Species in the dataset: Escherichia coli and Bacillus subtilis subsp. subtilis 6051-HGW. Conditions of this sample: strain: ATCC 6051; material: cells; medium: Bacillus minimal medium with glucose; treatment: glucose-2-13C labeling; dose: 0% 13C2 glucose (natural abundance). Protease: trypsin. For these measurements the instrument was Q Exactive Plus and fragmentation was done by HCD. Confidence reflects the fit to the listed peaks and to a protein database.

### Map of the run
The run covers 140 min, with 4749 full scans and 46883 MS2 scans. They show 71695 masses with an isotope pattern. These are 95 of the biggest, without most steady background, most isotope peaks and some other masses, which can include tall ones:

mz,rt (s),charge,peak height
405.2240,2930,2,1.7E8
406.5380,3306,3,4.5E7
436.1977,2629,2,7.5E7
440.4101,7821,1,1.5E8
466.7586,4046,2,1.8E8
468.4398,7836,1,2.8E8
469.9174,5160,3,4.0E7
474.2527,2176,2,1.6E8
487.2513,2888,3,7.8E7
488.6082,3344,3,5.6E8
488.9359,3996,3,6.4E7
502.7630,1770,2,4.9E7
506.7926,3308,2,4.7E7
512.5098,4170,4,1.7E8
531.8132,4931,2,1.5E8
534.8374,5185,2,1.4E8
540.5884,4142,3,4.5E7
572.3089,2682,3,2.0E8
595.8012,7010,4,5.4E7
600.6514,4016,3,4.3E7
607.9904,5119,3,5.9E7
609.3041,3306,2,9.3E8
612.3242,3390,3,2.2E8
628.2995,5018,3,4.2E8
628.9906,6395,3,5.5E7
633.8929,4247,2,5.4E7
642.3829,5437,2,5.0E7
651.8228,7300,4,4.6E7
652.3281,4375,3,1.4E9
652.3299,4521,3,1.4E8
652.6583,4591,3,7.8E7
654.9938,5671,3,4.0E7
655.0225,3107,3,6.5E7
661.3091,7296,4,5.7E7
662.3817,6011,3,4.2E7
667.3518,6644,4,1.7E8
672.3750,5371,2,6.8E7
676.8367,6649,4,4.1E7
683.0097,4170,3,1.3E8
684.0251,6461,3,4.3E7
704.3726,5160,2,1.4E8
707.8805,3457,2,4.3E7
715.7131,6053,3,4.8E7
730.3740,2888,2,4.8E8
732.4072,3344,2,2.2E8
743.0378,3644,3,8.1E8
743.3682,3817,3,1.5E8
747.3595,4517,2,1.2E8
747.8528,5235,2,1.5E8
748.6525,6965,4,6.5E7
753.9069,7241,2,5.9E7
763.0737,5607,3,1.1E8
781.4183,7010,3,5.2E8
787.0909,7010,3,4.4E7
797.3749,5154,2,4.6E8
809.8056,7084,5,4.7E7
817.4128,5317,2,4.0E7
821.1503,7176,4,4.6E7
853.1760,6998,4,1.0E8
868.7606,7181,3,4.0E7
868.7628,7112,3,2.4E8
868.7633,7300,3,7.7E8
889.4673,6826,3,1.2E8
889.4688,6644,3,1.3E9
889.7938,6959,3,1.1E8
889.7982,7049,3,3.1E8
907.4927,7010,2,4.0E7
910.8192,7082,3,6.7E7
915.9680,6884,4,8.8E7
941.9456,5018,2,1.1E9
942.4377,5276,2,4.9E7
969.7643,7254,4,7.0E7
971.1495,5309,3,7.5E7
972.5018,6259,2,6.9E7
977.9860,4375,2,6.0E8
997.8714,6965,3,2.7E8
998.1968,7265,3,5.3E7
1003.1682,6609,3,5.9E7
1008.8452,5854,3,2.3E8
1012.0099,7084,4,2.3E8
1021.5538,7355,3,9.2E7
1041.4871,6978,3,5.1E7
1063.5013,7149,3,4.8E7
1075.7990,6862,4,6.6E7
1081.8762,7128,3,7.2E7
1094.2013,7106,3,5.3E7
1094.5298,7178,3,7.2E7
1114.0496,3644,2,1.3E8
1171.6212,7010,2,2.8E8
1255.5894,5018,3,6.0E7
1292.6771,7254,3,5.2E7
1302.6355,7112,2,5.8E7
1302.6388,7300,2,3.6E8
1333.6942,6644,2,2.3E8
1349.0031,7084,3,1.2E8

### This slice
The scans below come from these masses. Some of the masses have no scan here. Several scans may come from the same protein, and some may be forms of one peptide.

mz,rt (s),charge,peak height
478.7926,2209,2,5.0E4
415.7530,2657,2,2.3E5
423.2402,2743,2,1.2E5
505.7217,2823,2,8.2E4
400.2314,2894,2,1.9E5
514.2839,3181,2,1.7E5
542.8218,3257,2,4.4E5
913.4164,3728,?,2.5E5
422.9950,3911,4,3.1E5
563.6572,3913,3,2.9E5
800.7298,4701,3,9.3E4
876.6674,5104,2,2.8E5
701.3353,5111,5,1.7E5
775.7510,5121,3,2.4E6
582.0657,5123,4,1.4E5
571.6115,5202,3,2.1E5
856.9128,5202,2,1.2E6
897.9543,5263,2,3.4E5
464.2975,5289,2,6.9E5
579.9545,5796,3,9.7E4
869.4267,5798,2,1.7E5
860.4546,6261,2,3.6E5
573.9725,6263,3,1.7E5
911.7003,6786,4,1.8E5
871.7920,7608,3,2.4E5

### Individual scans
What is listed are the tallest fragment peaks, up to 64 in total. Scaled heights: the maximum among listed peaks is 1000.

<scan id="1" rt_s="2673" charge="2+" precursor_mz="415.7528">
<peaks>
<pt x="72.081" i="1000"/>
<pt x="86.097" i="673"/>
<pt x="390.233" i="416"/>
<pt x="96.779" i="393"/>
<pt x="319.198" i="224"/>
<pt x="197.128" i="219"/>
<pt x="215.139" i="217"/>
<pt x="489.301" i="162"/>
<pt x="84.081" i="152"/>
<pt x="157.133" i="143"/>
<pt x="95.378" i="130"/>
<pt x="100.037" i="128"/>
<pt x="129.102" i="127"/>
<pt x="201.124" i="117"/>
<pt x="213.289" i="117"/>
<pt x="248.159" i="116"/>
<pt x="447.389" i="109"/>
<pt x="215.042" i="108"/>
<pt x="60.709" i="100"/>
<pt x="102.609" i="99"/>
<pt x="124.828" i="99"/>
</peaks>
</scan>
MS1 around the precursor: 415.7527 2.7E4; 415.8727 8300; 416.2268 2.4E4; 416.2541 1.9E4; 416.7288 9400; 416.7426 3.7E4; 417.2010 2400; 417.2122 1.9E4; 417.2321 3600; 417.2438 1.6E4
Suggested sequence: EIVVAATK, probability 99%
Peaks accounted for: y2 at 248.16; y3 at 319.20; y4 at 390.23; y5 at 489.30; y1-18 at 129.10; a2 at 215.14; V immonium at 72.08; K-17 immonium at 84.08; L/I immonium at 86.10

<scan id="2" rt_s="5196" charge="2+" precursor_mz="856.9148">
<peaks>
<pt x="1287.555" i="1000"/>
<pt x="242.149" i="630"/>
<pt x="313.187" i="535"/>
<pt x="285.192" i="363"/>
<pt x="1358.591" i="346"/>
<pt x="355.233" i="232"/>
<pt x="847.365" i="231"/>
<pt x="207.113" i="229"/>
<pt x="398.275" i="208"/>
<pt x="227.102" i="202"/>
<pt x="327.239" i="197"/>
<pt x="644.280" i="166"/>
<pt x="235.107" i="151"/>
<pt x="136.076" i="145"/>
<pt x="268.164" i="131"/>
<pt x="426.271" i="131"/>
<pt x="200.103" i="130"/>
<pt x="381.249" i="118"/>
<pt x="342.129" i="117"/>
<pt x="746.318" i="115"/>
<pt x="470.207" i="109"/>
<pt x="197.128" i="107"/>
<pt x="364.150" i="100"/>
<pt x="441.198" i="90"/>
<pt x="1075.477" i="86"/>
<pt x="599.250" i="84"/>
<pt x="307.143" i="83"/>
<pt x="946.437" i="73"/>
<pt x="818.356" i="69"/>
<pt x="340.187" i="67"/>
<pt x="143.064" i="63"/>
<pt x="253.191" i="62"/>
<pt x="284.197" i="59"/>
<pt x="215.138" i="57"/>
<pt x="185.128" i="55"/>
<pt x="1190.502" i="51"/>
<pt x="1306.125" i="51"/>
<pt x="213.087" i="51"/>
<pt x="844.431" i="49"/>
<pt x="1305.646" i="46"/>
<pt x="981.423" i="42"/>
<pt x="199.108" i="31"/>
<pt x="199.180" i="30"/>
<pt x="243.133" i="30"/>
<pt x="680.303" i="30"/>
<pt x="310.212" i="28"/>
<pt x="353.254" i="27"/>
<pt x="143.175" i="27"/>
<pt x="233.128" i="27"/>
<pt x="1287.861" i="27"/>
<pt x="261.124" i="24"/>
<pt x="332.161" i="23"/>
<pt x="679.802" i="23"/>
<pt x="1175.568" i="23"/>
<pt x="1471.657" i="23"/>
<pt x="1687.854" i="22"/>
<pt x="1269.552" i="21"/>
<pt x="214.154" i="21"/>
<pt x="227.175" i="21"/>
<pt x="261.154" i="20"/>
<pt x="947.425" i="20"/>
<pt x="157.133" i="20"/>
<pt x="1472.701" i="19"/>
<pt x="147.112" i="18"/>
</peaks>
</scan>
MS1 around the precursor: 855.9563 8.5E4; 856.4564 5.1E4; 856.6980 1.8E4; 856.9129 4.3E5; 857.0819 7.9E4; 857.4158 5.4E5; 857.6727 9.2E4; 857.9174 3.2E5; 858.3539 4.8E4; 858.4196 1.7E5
Suggested sequence: AGLIAPDEVTFEYC(cam)K, probability 99%
Peaks accounted for: y1 at 147.11; y2 at 307.14; y3 at 470.21; y4 at 599.25; y5 at 746.32; y6 at 847.37; y7 at 946.44; y8 at 1075.48; y9 at 1190.50; y10 at 1287.56; y10(2+) at 644.28; y11 at 1358.59; y11(2+) at 679.80; b3 at 242.15; b4 at 355.23; b5 at 426.27; y10-18 at 1269.55; a3 at 214.15; a4 at 327.24; a5 at 398.28; int. IA-28 at 157.13; int. IA at 185.13; int. LI-28 at 199.18; int. PD at 213.09; int. LI at 227.18; int. GLI at 284.20; int. PDE at 342.13; int. PDEV at 441.20; Y immonium at 136.08; y11(2+) isotope at 680.30

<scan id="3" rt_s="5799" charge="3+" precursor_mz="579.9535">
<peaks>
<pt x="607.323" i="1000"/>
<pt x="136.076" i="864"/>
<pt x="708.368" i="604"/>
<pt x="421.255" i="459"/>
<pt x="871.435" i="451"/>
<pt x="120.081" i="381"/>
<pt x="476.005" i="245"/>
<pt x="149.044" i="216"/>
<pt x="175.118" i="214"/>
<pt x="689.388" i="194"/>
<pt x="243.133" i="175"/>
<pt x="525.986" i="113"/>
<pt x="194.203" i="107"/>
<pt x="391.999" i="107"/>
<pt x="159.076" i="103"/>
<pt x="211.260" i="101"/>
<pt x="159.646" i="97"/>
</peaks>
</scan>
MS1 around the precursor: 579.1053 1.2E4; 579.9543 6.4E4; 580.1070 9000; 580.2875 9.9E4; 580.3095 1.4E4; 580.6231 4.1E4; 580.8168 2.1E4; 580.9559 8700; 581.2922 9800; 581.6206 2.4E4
Suggested sequence: FGTGYVIEYTGEVFR, probability 90%
Peaks accounted for: y1 at 175.12; y3 at 421.26; y5 at 607.32; y6 at 708.37; y7 at 871.44; int. GT at 159.08; int. IE at 243.13; F immonium at 120.08; Y immonium at 136.08

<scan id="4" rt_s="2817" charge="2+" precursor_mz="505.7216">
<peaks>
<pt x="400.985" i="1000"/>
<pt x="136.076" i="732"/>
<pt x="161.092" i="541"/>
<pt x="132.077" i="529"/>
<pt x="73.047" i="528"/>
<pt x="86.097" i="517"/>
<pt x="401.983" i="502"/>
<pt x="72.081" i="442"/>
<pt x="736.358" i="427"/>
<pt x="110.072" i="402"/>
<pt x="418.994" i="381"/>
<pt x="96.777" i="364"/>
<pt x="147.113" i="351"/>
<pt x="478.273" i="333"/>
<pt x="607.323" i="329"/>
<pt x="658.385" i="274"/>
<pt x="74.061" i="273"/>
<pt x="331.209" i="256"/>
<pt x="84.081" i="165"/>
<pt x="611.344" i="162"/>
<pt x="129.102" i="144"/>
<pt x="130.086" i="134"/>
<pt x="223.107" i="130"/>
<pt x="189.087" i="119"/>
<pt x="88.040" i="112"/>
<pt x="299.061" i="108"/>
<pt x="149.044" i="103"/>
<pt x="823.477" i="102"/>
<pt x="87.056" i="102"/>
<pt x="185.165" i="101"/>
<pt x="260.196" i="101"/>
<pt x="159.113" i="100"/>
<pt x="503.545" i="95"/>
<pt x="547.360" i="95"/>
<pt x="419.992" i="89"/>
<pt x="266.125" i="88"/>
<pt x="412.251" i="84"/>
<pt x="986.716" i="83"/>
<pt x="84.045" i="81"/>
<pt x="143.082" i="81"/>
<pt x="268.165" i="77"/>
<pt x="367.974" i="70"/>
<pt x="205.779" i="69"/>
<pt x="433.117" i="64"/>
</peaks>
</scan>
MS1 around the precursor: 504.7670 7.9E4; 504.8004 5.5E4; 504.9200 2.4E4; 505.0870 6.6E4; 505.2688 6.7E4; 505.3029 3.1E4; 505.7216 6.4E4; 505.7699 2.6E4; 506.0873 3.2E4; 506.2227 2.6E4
Suggested sequence: NC(cam)EEFGVR, probability 99%
Peaks accounted for: y3 at 331.21; y4 at 478.27; y5 at 607.32; y6 at 736.36; a1 at 87.06; V immonium at 72.08; E-18 immonium at 84.05

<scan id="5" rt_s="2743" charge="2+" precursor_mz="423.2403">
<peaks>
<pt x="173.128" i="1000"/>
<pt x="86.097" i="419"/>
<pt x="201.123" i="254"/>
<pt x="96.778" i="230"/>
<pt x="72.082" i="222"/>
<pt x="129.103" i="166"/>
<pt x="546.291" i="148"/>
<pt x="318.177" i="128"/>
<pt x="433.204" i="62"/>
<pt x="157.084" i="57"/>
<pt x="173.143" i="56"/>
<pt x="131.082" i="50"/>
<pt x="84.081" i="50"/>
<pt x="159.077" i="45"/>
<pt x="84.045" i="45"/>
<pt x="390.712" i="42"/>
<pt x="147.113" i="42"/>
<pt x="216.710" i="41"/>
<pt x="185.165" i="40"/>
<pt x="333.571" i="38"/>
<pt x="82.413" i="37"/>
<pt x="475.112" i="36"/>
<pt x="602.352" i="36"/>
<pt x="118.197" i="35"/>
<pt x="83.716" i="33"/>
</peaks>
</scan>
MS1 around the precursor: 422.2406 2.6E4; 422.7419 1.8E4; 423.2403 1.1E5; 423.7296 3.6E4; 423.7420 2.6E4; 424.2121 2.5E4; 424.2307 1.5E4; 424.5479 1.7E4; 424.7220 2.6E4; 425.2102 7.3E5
Suggested sequence: SIVLDGNK, probability 99%
Peaks accounted for: y1 at 147.11; y3 at 318.18; y4 at 433.20; y5 at 546.29; b2 at 201.12; y1-18 at 129.10; a2 at 173.13; V immonium at 72.08; K-17 immonium at 84.08; L/I immonium at 86.10

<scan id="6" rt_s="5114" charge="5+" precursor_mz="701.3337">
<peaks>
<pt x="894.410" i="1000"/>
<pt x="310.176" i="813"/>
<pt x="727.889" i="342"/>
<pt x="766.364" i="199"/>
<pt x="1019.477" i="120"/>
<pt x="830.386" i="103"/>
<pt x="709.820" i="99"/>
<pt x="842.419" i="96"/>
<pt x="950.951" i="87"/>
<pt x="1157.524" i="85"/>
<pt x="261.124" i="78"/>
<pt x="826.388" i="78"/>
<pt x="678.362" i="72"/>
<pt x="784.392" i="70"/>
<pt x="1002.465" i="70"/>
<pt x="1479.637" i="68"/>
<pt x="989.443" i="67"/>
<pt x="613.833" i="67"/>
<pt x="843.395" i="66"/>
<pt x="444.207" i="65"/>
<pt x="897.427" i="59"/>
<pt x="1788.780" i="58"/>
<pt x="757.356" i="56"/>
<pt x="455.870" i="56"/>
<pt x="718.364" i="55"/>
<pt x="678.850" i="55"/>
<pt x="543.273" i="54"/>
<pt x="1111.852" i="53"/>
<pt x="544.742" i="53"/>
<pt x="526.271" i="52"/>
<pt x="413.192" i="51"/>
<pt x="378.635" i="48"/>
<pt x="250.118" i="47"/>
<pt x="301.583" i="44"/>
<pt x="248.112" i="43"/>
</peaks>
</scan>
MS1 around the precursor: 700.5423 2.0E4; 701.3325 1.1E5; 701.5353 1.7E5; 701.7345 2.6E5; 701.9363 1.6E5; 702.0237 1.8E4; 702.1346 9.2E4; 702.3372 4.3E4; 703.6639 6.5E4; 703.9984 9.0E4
Suggested sequence: ALADKEVDANYFQHIPYLEQEMKENTDYK, probability 90%
Peaks accounted for: y2 at 310.18; y7 at 897.43; y9 at 1157.52; y14(2+) at 894.41; y15(2+) at 950.95; y16(2+) at 1019.48; b8 at 842.42; int. PY at 261.12; int. FQH at 413.19; int. ADKE at 444.21

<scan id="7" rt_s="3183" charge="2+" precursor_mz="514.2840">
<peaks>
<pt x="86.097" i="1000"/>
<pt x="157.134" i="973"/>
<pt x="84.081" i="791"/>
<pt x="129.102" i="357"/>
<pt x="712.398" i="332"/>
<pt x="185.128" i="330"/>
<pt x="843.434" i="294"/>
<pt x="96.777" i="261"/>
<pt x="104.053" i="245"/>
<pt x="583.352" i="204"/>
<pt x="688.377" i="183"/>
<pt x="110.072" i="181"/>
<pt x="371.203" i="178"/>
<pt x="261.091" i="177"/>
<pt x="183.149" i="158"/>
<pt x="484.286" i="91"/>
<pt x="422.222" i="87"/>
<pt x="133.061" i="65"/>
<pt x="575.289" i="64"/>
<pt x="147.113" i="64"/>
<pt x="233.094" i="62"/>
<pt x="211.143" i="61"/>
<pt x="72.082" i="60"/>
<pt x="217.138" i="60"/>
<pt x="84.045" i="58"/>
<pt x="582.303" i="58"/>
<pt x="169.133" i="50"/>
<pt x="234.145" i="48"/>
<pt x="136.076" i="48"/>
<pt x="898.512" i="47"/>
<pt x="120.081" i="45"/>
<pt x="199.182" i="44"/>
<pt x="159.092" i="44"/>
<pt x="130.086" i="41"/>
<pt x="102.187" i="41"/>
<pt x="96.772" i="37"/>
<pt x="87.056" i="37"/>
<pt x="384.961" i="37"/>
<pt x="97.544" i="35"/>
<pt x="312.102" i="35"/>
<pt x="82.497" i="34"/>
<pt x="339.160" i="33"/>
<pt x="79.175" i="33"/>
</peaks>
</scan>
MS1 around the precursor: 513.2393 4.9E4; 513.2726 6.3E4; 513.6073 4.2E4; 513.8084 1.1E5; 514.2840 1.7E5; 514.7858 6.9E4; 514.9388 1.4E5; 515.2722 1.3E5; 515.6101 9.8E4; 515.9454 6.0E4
Suggested sequence: ALMEVLHSK, probability 99%
Peaks accounted for: y1 at 147.11; y2 at 234.15; y3 at 371.20; y4 at 484.29; y5 at 583.35; y6 at 712.40; y7 at 843.43; y7(2+) at 422.22; b2 at 185.13; y1-18 at 129.10; y1-17 at 130.09; a2 at 157.13; int. ME-28 at 233.09; int. ME at 261.09; V immonium at 72.08; E-18 immonium at 84.05; K-17 immonium at 84.08; L/I immonium at 86.10; M immonium at 104.05; H immonium at 110.07

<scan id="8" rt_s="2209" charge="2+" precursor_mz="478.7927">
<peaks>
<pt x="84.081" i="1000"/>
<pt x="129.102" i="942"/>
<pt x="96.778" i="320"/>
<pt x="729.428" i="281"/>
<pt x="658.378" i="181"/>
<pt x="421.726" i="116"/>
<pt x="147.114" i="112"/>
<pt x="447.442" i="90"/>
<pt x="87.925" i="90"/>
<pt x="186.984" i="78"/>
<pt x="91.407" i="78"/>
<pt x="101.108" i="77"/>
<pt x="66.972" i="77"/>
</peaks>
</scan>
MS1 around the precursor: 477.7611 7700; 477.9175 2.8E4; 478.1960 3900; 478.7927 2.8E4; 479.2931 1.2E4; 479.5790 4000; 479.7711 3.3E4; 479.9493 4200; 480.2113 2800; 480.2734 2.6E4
Suggested sequence: KVAPELTAK, probability 90%
Peaks accounted for: y1 at 147.11; y6 at 658.38; y7 at 729.43; y1-18 at 129.10; a1 at 101.11; K-17 immonium at 84.08

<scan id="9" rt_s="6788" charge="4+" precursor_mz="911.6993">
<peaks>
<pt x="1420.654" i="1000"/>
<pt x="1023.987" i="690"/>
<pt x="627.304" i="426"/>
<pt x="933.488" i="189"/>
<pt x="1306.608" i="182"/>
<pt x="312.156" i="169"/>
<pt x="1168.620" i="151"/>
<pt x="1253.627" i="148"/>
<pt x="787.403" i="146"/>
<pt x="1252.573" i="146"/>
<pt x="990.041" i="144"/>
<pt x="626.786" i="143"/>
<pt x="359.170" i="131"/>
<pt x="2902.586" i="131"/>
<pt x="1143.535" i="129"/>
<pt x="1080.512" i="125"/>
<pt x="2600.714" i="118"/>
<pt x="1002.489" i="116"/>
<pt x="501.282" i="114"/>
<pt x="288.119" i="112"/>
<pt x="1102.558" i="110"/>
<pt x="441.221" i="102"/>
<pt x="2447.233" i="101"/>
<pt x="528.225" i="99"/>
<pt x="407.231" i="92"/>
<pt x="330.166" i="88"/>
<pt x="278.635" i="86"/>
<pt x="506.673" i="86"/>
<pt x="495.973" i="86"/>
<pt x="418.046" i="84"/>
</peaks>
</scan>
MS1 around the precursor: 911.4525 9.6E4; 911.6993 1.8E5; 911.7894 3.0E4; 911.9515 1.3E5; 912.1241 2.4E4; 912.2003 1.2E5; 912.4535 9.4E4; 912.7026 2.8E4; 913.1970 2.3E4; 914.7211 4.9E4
Suggested sequence: ISPMVTWGINPGMVLPVDSEVPAPESFSAEDDKK picked at isotope +1, probability 60%
Peaks accounted for: y11 at 1252.57; y11(2+) at 626.79; y13 at 1420.65; y19(2+) at 1023.99; y20(2+) at 1080.51; b12 at 1253.63; int. SAE at 288.12; int. PVD at 312.16; int. PVDSE at 528.23

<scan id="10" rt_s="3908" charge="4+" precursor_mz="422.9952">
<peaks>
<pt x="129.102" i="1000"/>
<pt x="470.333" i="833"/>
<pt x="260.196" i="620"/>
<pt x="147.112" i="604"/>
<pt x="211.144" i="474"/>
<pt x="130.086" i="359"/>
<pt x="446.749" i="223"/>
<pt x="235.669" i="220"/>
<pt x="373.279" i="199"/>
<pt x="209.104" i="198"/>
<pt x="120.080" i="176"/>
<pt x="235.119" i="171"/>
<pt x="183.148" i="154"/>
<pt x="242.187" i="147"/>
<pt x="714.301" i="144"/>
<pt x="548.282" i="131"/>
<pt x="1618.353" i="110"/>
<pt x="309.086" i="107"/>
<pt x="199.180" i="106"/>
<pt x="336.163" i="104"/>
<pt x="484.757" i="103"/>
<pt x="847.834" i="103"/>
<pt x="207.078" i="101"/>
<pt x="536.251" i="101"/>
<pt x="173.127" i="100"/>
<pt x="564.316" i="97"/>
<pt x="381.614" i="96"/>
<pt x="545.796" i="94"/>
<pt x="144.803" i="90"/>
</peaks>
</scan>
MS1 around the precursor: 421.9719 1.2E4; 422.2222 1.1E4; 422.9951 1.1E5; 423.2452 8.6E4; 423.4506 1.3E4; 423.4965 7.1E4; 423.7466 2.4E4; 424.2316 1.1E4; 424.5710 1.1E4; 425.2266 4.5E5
Suggested sequence: TPHAEILKEAEPLLK, probability 99%
Peaks accounted for: y1 at 147.11; y2 at 260.20; y3 at 373.28; y4 at 470.33; y4(2+) at 235.67; b3 at 336.16; b5 at 536.25; b10(2+) at 545.80; y1-18 at 129.10; y1-17 at 130.09; y2-18 at 242.19; int. PL-28 at 183.15; int. HA at 209.10; int. PL at 211.14; int. PH at 235.12; int. PHAEI at 548.28

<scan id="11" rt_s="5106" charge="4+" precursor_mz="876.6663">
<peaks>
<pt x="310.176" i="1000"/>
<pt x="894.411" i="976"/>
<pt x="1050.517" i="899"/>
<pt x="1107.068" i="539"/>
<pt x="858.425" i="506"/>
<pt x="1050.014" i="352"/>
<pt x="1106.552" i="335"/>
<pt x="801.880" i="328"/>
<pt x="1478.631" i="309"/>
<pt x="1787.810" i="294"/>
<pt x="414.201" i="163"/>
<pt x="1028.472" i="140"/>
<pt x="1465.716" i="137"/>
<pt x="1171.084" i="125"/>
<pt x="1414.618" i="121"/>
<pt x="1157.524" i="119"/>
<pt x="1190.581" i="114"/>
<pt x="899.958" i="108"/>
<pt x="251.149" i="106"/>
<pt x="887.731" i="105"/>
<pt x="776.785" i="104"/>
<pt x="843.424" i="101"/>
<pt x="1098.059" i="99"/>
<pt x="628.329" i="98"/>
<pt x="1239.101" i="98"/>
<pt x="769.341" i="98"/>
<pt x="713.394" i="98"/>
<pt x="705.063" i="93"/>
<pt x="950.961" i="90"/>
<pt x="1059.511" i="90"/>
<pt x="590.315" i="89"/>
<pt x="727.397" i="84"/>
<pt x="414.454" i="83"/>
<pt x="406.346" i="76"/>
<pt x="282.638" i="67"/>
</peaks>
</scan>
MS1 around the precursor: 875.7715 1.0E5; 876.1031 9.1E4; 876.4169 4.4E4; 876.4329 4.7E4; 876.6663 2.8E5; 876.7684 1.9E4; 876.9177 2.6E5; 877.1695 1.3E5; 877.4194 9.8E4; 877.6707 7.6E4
Suggested sequence: ALADKEVDANYFQHIPYLEQEMKENTDYK picked at isotope +1, probability 90%
Peaks accounted for: y2 at 310.18; y6 at 769.34; y8 at 1028.47; y9 at 1157.52; y11 at 1414.62; y14 at 1787.81; y14(2+) at 894.41; y15(2+) at 950.96; b6 at 628.33; b7 at 727.40; b11 at 1190.58; b13 at 1465.72; b14(2+) at 801.88; b15(2+) at 858.43; int. HI at 251.15

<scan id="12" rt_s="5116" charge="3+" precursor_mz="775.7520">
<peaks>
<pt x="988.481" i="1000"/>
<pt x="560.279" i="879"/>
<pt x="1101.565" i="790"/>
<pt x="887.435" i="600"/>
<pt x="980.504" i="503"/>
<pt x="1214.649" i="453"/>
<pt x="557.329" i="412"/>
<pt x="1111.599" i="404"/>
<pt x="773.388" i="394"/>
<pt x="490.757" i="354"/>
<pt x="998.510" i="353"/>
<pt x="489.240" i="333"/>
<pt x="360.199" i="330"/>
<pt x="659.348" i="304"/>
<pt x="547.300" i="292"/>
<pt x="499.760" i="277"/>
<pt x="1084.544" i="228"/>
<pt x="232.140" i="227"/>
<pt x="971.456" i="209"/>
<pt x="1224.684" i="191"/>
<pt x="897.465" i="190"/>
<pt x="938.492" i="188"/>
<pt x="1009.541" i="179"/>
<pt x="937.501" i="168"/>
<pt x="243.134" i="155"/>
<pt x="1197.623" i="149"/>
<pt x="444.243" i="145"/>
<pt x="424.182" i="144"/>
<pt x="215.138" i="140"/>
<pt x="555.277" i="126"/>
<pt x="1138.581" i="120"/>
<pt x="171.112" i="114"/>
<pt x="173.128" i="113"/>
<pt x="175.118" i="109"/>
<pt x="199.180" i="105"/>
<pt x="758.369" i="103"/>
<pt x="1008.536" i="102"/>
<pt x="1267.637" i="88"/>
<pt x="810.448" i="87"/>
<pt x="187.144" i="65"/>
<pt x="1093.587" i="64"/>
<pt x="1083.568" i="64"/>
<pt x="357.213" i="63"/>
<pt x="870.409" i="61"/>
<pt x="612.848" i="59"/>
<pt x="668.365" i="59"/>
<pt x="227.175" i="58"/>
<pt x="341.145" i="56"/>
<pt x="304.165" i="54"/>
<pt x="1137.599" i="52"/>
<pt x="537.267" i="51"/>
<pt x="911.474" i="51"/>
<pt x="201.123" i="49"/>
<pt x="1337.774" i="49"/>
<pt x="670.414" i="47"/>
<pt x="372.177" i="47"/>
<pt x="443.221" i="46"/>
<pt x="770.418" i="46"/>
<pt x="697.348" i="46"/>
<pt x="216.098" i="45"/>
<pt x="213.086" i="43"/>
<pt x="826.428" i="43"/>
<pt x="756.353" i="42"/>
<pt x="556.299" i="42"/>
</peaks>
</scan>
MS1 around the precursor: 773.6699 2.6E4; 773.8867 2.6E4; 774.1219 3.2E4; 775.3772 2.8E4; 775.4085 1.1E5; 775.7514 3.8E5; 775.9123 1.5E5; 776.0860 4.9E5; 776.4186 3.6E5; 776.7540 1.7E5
Suggested sequence: SLKDLPDGATIILTNNVAEQGR, probability 99%
Peaks accounted for: y1 at 175.12; y2 at 232.14; y3 at 360.20; y4 at 489.24; y5 at 560.28; y6 at 659.35; y7 at 773.39; y8 at 887.44; y9 at 988.48; y10 at 1101.57; y11 at 1214.65; b2 at 201.12; b4 at 444.24; b5 at 557.33; b8 at 826.43; b9 at 897.47; b10 at 998.51; b10(2+) at 499.76; b11 at 1111.60; b11(2+) at 556.30; b12 at 1224.68; b12(2+) at 612.85; b13 at 1337.77; y7-17 at 756.35; y8-17 at 870.41; y9-17 at 971.46; y10-18 at 1083.57; y10-17 at 1084.54; y11-17 at 1197.62; y15-17(2+) at 770.42; b10-18 at 980.50; b10-18(2+) at 490.76; b11-18 at 1093.59; b11-18(2+) at 547.30; a2 at 173.13; int. VA at 171.11; int. TI-28 at 187.14; int. II-28 at 199.18; int. PD at 213.09; int. TI at 215.14; int. TN at 216.10; int. II at 227.18; int. PDGA at 341.15; int. LKD at 357.21; int. PDGATI at 555.28

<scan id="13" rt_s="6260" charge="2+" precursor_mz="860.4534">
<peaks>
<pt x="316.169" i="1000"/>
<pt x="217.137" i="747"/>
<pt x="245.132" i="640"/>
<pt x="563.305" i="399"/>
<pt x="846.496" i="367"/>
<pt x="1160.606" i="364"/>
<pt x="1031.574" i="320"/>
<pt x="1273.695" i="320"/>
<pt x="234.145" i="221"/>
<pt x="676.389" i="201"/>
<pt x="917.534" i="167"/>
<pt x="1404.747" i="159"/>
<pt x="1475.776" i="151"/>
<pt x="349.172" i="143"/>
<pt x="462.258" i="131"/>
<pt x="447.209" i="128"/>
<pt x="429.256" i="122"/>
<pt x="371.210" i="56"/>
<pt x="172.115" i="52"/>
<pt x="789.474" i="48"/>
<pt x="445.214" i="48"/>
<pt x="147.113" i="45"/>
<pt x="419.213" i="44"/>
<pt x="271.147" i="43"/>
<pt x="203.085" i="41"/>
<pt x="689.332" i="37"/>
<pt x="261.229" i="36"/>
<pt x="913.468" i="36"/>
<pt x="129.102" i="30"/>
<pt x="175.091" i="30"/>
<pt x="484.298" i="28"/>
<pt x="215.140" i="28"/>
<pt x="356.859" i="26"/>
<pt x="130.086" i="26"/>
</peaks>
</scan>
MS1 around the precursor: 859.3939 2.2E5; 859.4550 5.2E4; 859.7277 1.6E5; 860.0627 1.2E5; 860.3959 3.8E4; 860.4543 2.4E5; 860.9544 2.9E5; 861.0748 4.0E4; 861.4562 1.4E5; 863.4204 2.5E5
Suggested sequence: MLAMLENAGLITLDSK, probability 99%
Peaks accounted for: y1 at 147.11; y2 at 234.15; y3 at 349.17; y4 at 462.26; y5 at 563.31; y6 at 676.39; y7 at 789.47; y8 at 846.50; y9 at 917.53; y10 at 1031.57; y11 at 1160.61; y12 at 1273.70; y13 at 1404.75; y14 at 1475.78; b2 at 245.13; b3 at 316.17; b4 at 447.21; b6 at 689.33; y1-18 at 129.10; y1-17 at 130.09; a2 at 217.14; a4 at 419.21; int. AM-28 at 175.09; int. AM at 203.09; int. IT at 215.14; int. LAML at 429.26; int. AMLE at 445.21

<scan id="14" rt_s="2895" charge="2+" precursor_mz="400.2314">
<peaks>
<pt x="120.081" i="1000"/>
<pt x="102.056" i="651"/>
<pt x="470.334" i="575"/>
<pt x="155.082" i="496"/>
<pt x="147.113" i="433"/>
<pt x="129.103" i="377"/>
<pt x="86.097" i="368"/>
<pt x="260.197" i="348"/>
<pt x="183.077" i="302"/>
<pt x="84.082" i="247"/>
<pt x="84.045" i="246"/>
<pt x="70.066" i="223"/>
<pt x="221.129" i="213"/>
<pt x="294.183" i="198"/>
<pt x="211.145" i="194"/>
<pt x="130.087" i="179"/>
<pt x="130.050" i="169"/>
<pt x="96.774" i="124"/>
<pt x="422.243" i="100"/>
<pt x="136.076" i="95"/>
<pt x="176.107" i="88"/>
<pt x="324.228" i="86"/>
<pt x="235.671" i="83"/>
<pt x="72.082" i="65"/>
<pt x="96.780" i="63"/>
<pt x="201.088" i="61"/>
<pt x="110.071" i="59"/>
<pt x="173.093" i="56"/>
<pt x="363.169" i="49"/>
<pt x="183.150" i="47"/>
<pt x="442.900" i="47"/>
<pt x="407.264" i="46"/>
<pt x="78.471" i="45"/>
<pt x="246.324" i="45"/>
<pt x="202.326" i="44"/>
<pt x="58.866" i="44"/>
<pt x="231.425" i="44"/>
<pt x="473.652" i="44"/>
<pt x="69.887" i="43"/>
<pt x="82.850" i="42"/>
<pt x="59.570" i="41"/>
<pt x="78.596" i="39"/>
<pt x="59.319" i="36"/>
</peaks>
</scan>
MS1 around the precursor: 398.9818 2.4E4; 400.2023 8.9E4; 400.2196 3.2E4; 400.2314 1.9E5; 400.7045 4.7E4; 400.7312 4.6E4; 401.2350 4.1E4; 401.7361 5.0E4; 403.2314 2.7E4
Relative to scan 10, the neutral mass is about 889.50 Da lighter. Recurring here: scan 10's y1, y2, y4 and y4(2+).
Suggested sequence: EAEPLLK, probability 90%
Peaks accounted for: y1 at 147.11; y2 at 260.20; y4 at 470.33; y4(2+) at 235.67; b2 at 201.09; y1-18 at 129.10; y1-17 at 130.09; b2-18 at 183.08; a1 at 102.06; a2 at 173.09; int. PL-28 at 183.15; int. PL at 211.15; int. PLL at 324.23; P immonium at 70.07; E-18 immonium at 84.05; K-17 immonium at 84.08; L/I immonium at 86.10

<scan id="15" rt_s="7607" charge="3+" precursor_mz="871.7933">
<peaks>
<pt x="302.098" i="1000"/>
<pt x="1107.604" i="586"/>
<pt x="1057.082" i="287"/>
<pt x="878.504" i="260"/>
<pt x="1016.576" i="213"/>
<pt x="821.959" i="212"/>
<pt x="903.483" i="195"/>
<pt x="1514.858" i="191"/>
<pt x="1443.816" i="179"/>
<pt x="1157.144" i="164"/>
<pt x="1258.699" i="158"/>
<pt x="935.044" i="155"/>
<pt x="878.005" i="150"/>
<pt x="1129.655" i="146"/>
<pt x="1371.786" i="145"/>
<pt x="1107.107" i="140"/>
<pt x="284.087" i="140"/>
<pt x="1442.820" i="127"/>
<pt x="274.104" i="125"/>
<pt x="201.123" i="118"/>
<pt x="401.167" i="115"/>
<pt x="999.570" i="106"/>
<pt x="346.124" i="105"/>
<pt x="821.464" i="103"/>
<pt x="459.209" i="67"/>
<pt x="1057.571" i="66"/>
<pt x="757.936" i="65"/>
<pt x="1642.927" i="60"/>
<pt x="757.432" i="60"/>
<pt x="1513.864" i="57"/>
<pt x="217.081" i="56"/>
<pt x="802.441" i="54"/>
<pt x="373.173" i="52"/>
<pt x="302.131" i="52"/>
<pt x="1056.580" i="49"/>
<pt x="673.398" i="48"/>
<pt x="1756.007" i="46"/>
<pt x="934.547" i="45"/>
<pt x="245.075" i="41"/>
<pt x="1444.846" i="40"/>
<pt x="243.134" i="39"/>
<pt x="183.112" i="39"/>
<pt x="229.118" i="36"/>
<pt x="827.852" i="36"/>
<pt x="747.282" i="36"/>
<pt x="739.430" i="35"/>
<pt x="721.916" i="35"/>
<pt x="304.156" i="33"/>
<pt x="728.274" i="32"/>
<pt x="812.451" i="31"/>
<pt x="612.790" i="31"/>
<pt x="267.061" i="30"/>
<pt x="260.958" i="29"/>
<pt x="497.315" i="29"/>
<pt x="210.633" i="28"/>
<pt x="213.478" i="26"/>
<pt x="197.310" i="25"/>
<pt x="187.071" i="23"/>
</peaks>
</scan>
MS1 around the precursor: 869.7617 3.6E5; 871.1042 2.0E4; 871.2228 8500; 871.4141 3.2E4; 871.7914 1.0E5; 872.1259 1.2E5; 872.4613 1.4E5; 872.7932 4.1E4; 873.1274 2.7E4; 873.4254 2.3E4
Suggested sequence: DGEVTDEILQAALEIITEQLKER, probability 99%
Peaks accounted for: y5 at 673.40; y6 at 802.44; y7 at 903.48; y8 at 1016.58; y9 at 1129.66; y10 at 1258.70; y11 at 1371.79; y12 at 1442.82; y12(2+) at 721.92; y13 at 1513.86; y13(2+) at 757.43; y14(2+) at 821.46; y15(2+) at 878.01; y16(2+) at 934.55; y18(2+) at 1056.58; y19(2+) at 1107.11; b3 at 302.10; b4 at 401.17; y14-18(2+) at 812.45; b3-18 at 284.09; b7-18 at 728.27; a3 at 274.10; a4 at 373.17; int. VT-18 at 183.11; int. GE at 187.07; int. VT at 201.12; int. TD at 217.08; int. EV at 229.12; int. EI at 243.13; int. DE at 245.08; int. TDE at 346.12; int. TDEI at 459.21; y13(2+) isotope at 757.94; y15(2+) isotope at 878.50; y12 isotope at 1443.82

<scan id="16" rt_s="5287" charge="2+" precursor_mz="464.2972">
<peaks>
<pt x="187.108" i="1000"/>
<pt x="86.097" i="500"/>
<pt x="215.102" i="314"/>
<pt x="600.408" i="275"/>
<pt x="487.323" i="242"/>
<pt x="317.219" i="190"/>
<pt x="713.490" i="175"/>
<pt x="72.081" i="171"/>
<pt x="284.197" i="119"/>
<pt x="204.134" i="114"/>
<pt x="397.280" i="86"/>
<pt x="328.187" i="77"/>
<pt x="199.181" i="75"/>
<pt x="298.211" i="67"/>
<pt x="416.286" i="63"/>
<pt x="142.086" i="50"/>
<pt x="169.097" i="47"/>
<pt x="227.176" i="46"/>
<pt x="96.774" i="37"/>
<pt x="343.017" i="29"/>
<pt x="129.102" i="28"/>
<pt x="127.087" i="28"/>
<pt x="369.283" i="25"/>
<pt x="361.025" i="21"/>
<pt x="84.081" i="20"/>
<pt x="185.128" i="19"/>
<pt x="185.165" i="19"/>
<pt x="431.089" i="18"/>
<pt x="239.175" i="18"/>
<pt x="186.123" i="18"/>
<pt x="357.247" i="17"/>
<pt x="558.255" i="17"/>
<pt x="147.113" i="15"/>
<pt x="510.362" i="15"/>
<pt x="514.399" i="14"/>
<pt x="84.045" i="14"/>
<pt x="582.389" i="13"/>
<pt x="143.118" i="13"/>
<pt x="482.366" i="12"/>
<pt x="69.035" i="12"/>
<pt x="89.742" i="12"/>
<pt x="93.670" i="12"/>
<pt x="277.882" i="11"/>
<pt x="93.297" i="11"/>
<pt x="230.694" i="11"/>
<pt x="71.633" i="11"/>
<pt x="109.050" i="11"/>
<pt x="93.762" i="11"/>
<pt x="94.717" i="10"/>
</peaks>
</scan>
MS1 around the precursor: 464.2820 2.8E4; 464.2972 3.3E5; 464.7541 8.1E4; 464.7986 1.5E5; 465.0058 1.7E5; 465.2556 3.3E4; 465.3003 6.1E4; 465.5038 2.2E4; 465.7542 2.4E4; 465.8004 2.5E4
Suggested sequence: DVILAVIGK, probability 99%
Peaks accounted for: y1 at 147.11; y2 at 204.13; y3 at 317.22; y4 at 416.29; y5 at 487.32; y6 at 600.41; y7 at 713.49; y7(2+) at 357.25; b2 at 215.10; b3 at 328.19; y1-18 at 129.10; y2-18 at 186.12; a2 at 187.11; int. LA at 185.13; int. IL-28 at 199.18; int. IL at 227.18; int. LAV at 284.20; int. ILA at 298.21; int. VILA at 397.28; V immonium at 72.08; K-17 immonium at 84.08; L/I immonium at 86.10

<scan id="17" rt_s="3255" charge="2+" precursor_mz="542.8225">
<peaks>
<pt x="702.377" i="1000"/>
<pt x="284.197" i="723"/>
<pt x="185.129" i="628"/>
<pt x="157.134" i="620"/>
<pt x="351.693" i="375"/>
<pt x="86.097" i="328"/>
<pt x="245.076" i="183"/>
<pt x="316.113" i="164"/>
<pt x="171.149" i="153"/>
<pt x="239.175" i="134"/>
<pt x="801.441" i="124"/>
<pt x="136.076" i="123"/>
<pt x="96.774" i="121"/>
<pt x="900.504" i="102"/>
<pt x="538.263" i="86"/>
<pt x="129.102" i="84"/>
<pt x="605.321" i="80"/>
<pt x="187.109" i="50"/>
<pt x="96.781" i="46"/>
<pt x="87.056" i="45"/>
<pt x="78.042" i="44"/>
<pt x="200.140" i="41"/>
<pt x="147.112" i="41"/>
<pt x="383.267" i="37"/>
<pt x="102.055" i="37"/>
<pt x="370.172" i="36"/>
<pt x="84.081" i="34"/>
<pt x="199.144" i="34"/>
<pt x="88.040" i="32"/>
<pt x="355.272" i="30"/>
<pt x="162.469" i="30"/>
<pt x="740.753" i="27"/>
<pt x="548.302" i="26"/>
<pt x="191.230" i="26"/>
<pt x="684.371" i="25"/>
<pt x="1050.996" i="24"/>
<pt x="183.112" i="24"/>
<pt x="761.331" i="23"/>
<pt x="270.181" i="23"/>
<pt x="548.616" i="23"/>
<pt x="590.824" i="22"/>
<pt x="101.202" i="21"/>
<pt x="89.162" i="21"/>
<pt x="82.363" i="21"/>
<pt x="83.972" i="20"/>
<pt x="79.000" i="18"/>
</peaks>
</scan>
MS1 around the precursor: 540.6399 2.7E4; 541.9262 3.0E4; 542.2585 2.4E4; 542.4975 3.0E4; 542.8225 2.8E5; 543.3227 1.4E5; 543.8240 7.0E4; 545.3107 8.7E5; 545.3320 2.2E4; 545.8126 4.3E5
Suggested sequence: AIVVPGSQSVK, probability 99%
Peaks accounted for: y1 at 147.11; y5 at 548.30; y6 at 605.32; y7 at 702.38; y7(2+) at 351.69; y8 at 801.44; y9 at 900.50; b2 at 185.13; b3 at 284.20; b4 at 383.27; y1-18 at 129.10; y7-18 at 684.37; a2 at 157.13; a4 at 355.27; int. VV-28 at 171.15; int. SV at 187.11; int. VV at 199.14; int. PGSQ at 370.17; K-17 immonium at 84.08; L/I immonium at 86.10

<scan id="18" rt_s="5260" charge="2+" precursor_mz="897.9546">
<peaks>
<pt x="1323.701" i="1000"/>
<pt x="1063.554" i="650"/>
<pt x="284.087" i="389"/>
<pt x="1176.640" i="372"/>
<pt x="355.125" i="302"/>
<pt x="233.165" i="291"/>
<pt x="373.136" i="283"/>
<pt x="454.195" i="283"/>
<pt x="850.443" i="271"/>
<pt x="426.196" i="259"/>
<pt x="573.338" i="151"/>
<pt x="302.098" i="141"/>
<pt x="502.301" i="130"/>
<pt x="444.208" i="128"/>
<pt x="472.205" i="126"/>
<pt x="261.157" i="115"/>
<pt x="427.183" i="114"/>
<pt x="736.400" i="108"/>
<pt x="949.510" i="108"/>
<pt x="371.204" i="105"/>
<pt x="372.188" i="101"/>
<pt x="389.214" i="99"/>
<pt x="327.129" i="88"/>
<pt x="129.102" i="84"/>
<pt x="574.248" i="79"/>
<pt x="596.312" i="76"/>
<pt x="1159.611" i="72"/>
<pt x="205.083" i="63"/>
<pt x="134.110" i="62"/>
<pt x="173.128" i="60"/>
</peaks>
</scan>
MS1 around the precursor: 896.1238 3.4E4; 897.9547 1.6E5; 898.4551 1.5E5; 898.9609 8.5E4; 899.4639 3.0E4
Suggested sequence: EGDAVFINVNYAIQNK, probability 99%
Peaks accounted for: y2 at 261.16; y3 at 389.21; y4 at 502.30; y5 at 573.34; y6 at 736.40; y7 at 850.44; y8 at 949.51; y9 at 1063.55; y10 at 1176.64; y11 at 1323.70; b3 at 302.10; b4 at 373.14; b5 at 472.21; y1-18 at 129.10; y3-18 at 371.20; y3-17 at 372.19; y10-17 at 1159.61; b3-18 at 284.09; b4-18 at 355.13; b5-18 at 454.20; a5 at 444.21

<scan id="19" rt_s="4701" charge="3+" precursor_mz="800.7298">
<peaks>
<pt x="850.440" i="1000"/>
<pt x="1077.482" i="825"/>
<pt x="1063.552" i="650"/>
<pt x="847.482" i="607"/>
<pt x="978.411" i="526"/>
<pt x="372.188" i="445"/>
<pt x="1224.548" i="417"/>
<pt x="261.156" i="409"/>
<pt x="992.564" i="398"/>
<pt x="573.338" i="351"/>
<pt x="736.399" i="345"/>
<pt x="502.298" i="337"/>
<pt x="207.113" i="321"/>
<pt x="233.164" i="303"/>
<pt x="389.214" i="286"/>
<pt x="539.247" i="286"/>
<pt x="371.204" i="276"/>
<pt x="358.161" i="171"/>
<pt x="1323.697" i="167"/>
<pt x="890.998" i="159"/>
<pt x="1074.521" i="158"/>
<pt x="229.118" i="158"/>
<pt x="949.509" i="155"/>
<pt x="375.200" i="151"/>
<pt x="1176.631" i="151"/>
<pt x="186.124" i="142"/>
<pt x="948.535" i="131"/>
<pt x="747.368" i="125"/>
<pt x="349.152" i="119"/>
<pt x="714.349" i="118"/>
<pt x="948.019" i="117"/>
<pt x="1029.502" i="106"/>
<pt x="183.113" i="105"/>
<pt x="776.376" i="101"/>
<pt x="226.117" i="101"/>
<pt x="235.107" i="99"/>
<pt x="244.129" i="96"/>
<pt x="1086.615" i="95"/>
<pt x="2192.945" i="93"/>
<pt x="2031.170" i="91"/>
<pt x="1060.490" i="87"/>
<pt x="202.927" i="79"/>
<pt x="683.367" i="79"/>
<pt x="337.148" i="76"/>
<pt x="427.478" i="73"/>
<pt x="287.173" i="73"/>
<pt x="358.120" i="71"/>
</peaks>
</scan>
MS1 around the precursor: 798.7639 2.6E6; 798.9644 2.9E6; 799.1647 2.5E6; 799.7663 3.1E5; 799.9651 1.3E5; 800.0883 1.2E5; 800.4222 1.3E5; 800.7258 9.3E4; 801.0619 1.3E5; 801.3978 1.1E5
Against scan 18, this peptide measures about 605.27 Da heavier. Recurring here: scan 18's y4, y5, y6, y7, y8, y9, y10 and y11. Shifted by that mass: that scan's b4 to 978.41 (b9 here), b5 to 1077.48 (b10 here).
Suggested sequence: AYENKEGDAVFINVNYAIQNK, probability 99%
Peaks accounted for: y2 at 261.16; y3 at 389.21; y4 at 502.30; y5 at 573.34; y5(2+) at 287.17; y6 at 736.40; y7 at 850.44; y8 at 949.51; y9 at 1063.55; y10 at 1176.63; y11 at 1323.70; b2 at 235.11; b9 at 978.41; b10 at 1077.48; b10(2+) at 539.25; b11 at 1224.55; y2-17 at 244.13; y3-18 at 371.20; y3-17 at 372.19; a2 at 207.11; int. NYA at 349.15; int. FIN at 375.20

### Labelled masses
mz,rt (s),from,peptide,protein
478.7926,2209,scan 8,KVAPELTAK,metQ
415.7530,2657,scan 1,EIVVAATK,metQ
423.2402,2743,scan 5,SIVLDGNK,leuC
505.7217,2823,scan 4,NC(cam)EEFGVR,leuC
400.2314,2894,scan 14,EAEPLLK,metQ
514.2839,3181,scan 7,ALMEVLHSK,metQ
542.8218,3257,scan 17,AIVVPGSQSVK,leuC
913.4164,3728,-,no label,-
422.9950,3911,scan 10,TPHAEILKEAEPLLK,metQ
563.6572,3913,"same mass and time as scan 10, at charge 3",TPHAEILKEAEPLLK,metQ
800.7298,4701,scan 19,AYENKEGDAVFINVNYAIQNK,metQ
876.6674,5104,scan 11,ALADKEVDANYFQHIPYLEQEMKENTDYK picked at isotope +1,metQ
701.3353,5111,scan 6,ALADKEVDANYFQHIPYLEQEMKENTDYK,metQ
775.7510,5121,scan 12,SLKDLPDGATIILTNNVAEQGR,metQ
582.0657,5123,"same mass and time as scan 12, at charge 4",SLKDLPDGATIILTNNVAEQGR,metQ
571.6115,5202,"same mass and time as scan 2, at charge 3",AGLIAPDEVTFEYC(cam)K,leuC
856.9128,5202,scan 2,AGLIAPDEVTFEYC(cam)K,leuC
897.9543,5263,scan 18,EGDAVFINVNYAIQNK,metQ
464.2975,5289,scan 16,DVILAVIGK,leuC
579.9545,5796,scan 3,FGTGYVIEYTGEVFR,leuC
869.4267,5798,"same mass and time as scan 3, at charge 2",FGTGYVIEYTGEVFR,leuC
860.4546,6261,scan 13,MLAMLENAGLITLDSK,metQ
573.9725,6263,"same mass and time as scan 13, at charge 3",MLAMLENAGLITLDSK,metQ
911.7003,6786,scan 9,ISPMVTWGINPGMVLPVDSEVPAPESFSAEDDKK picked at isotope +1 (uncertain),"leuC, if the peptide is right"
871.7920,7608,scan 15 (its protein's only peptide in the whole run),DGEVTDEILQAALEIITEQLKER,yqaE (rests on one peptide)

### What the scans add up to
- Scans 1, 6, 7, 8, 10, 11, 12, 13, 14, 18 and 19: 10 peptides of Methionine-binding lipoprotein MetQ (metQ, O32167). These scans cover residues 32-54, 74-102, 123-160, 182-211 and 247-255 of its 274 residues.
- Scans 2, 3, 4, 5, 16 and 17: 6 peptides of 3-isopropylmalate dehydratase large subunit (leuC, P80858). These scans cover residues 89-96, 182-190, 195-209, 230-244, 276-283 and 373-383 of its 472 residues. Scan 9 may belong here too.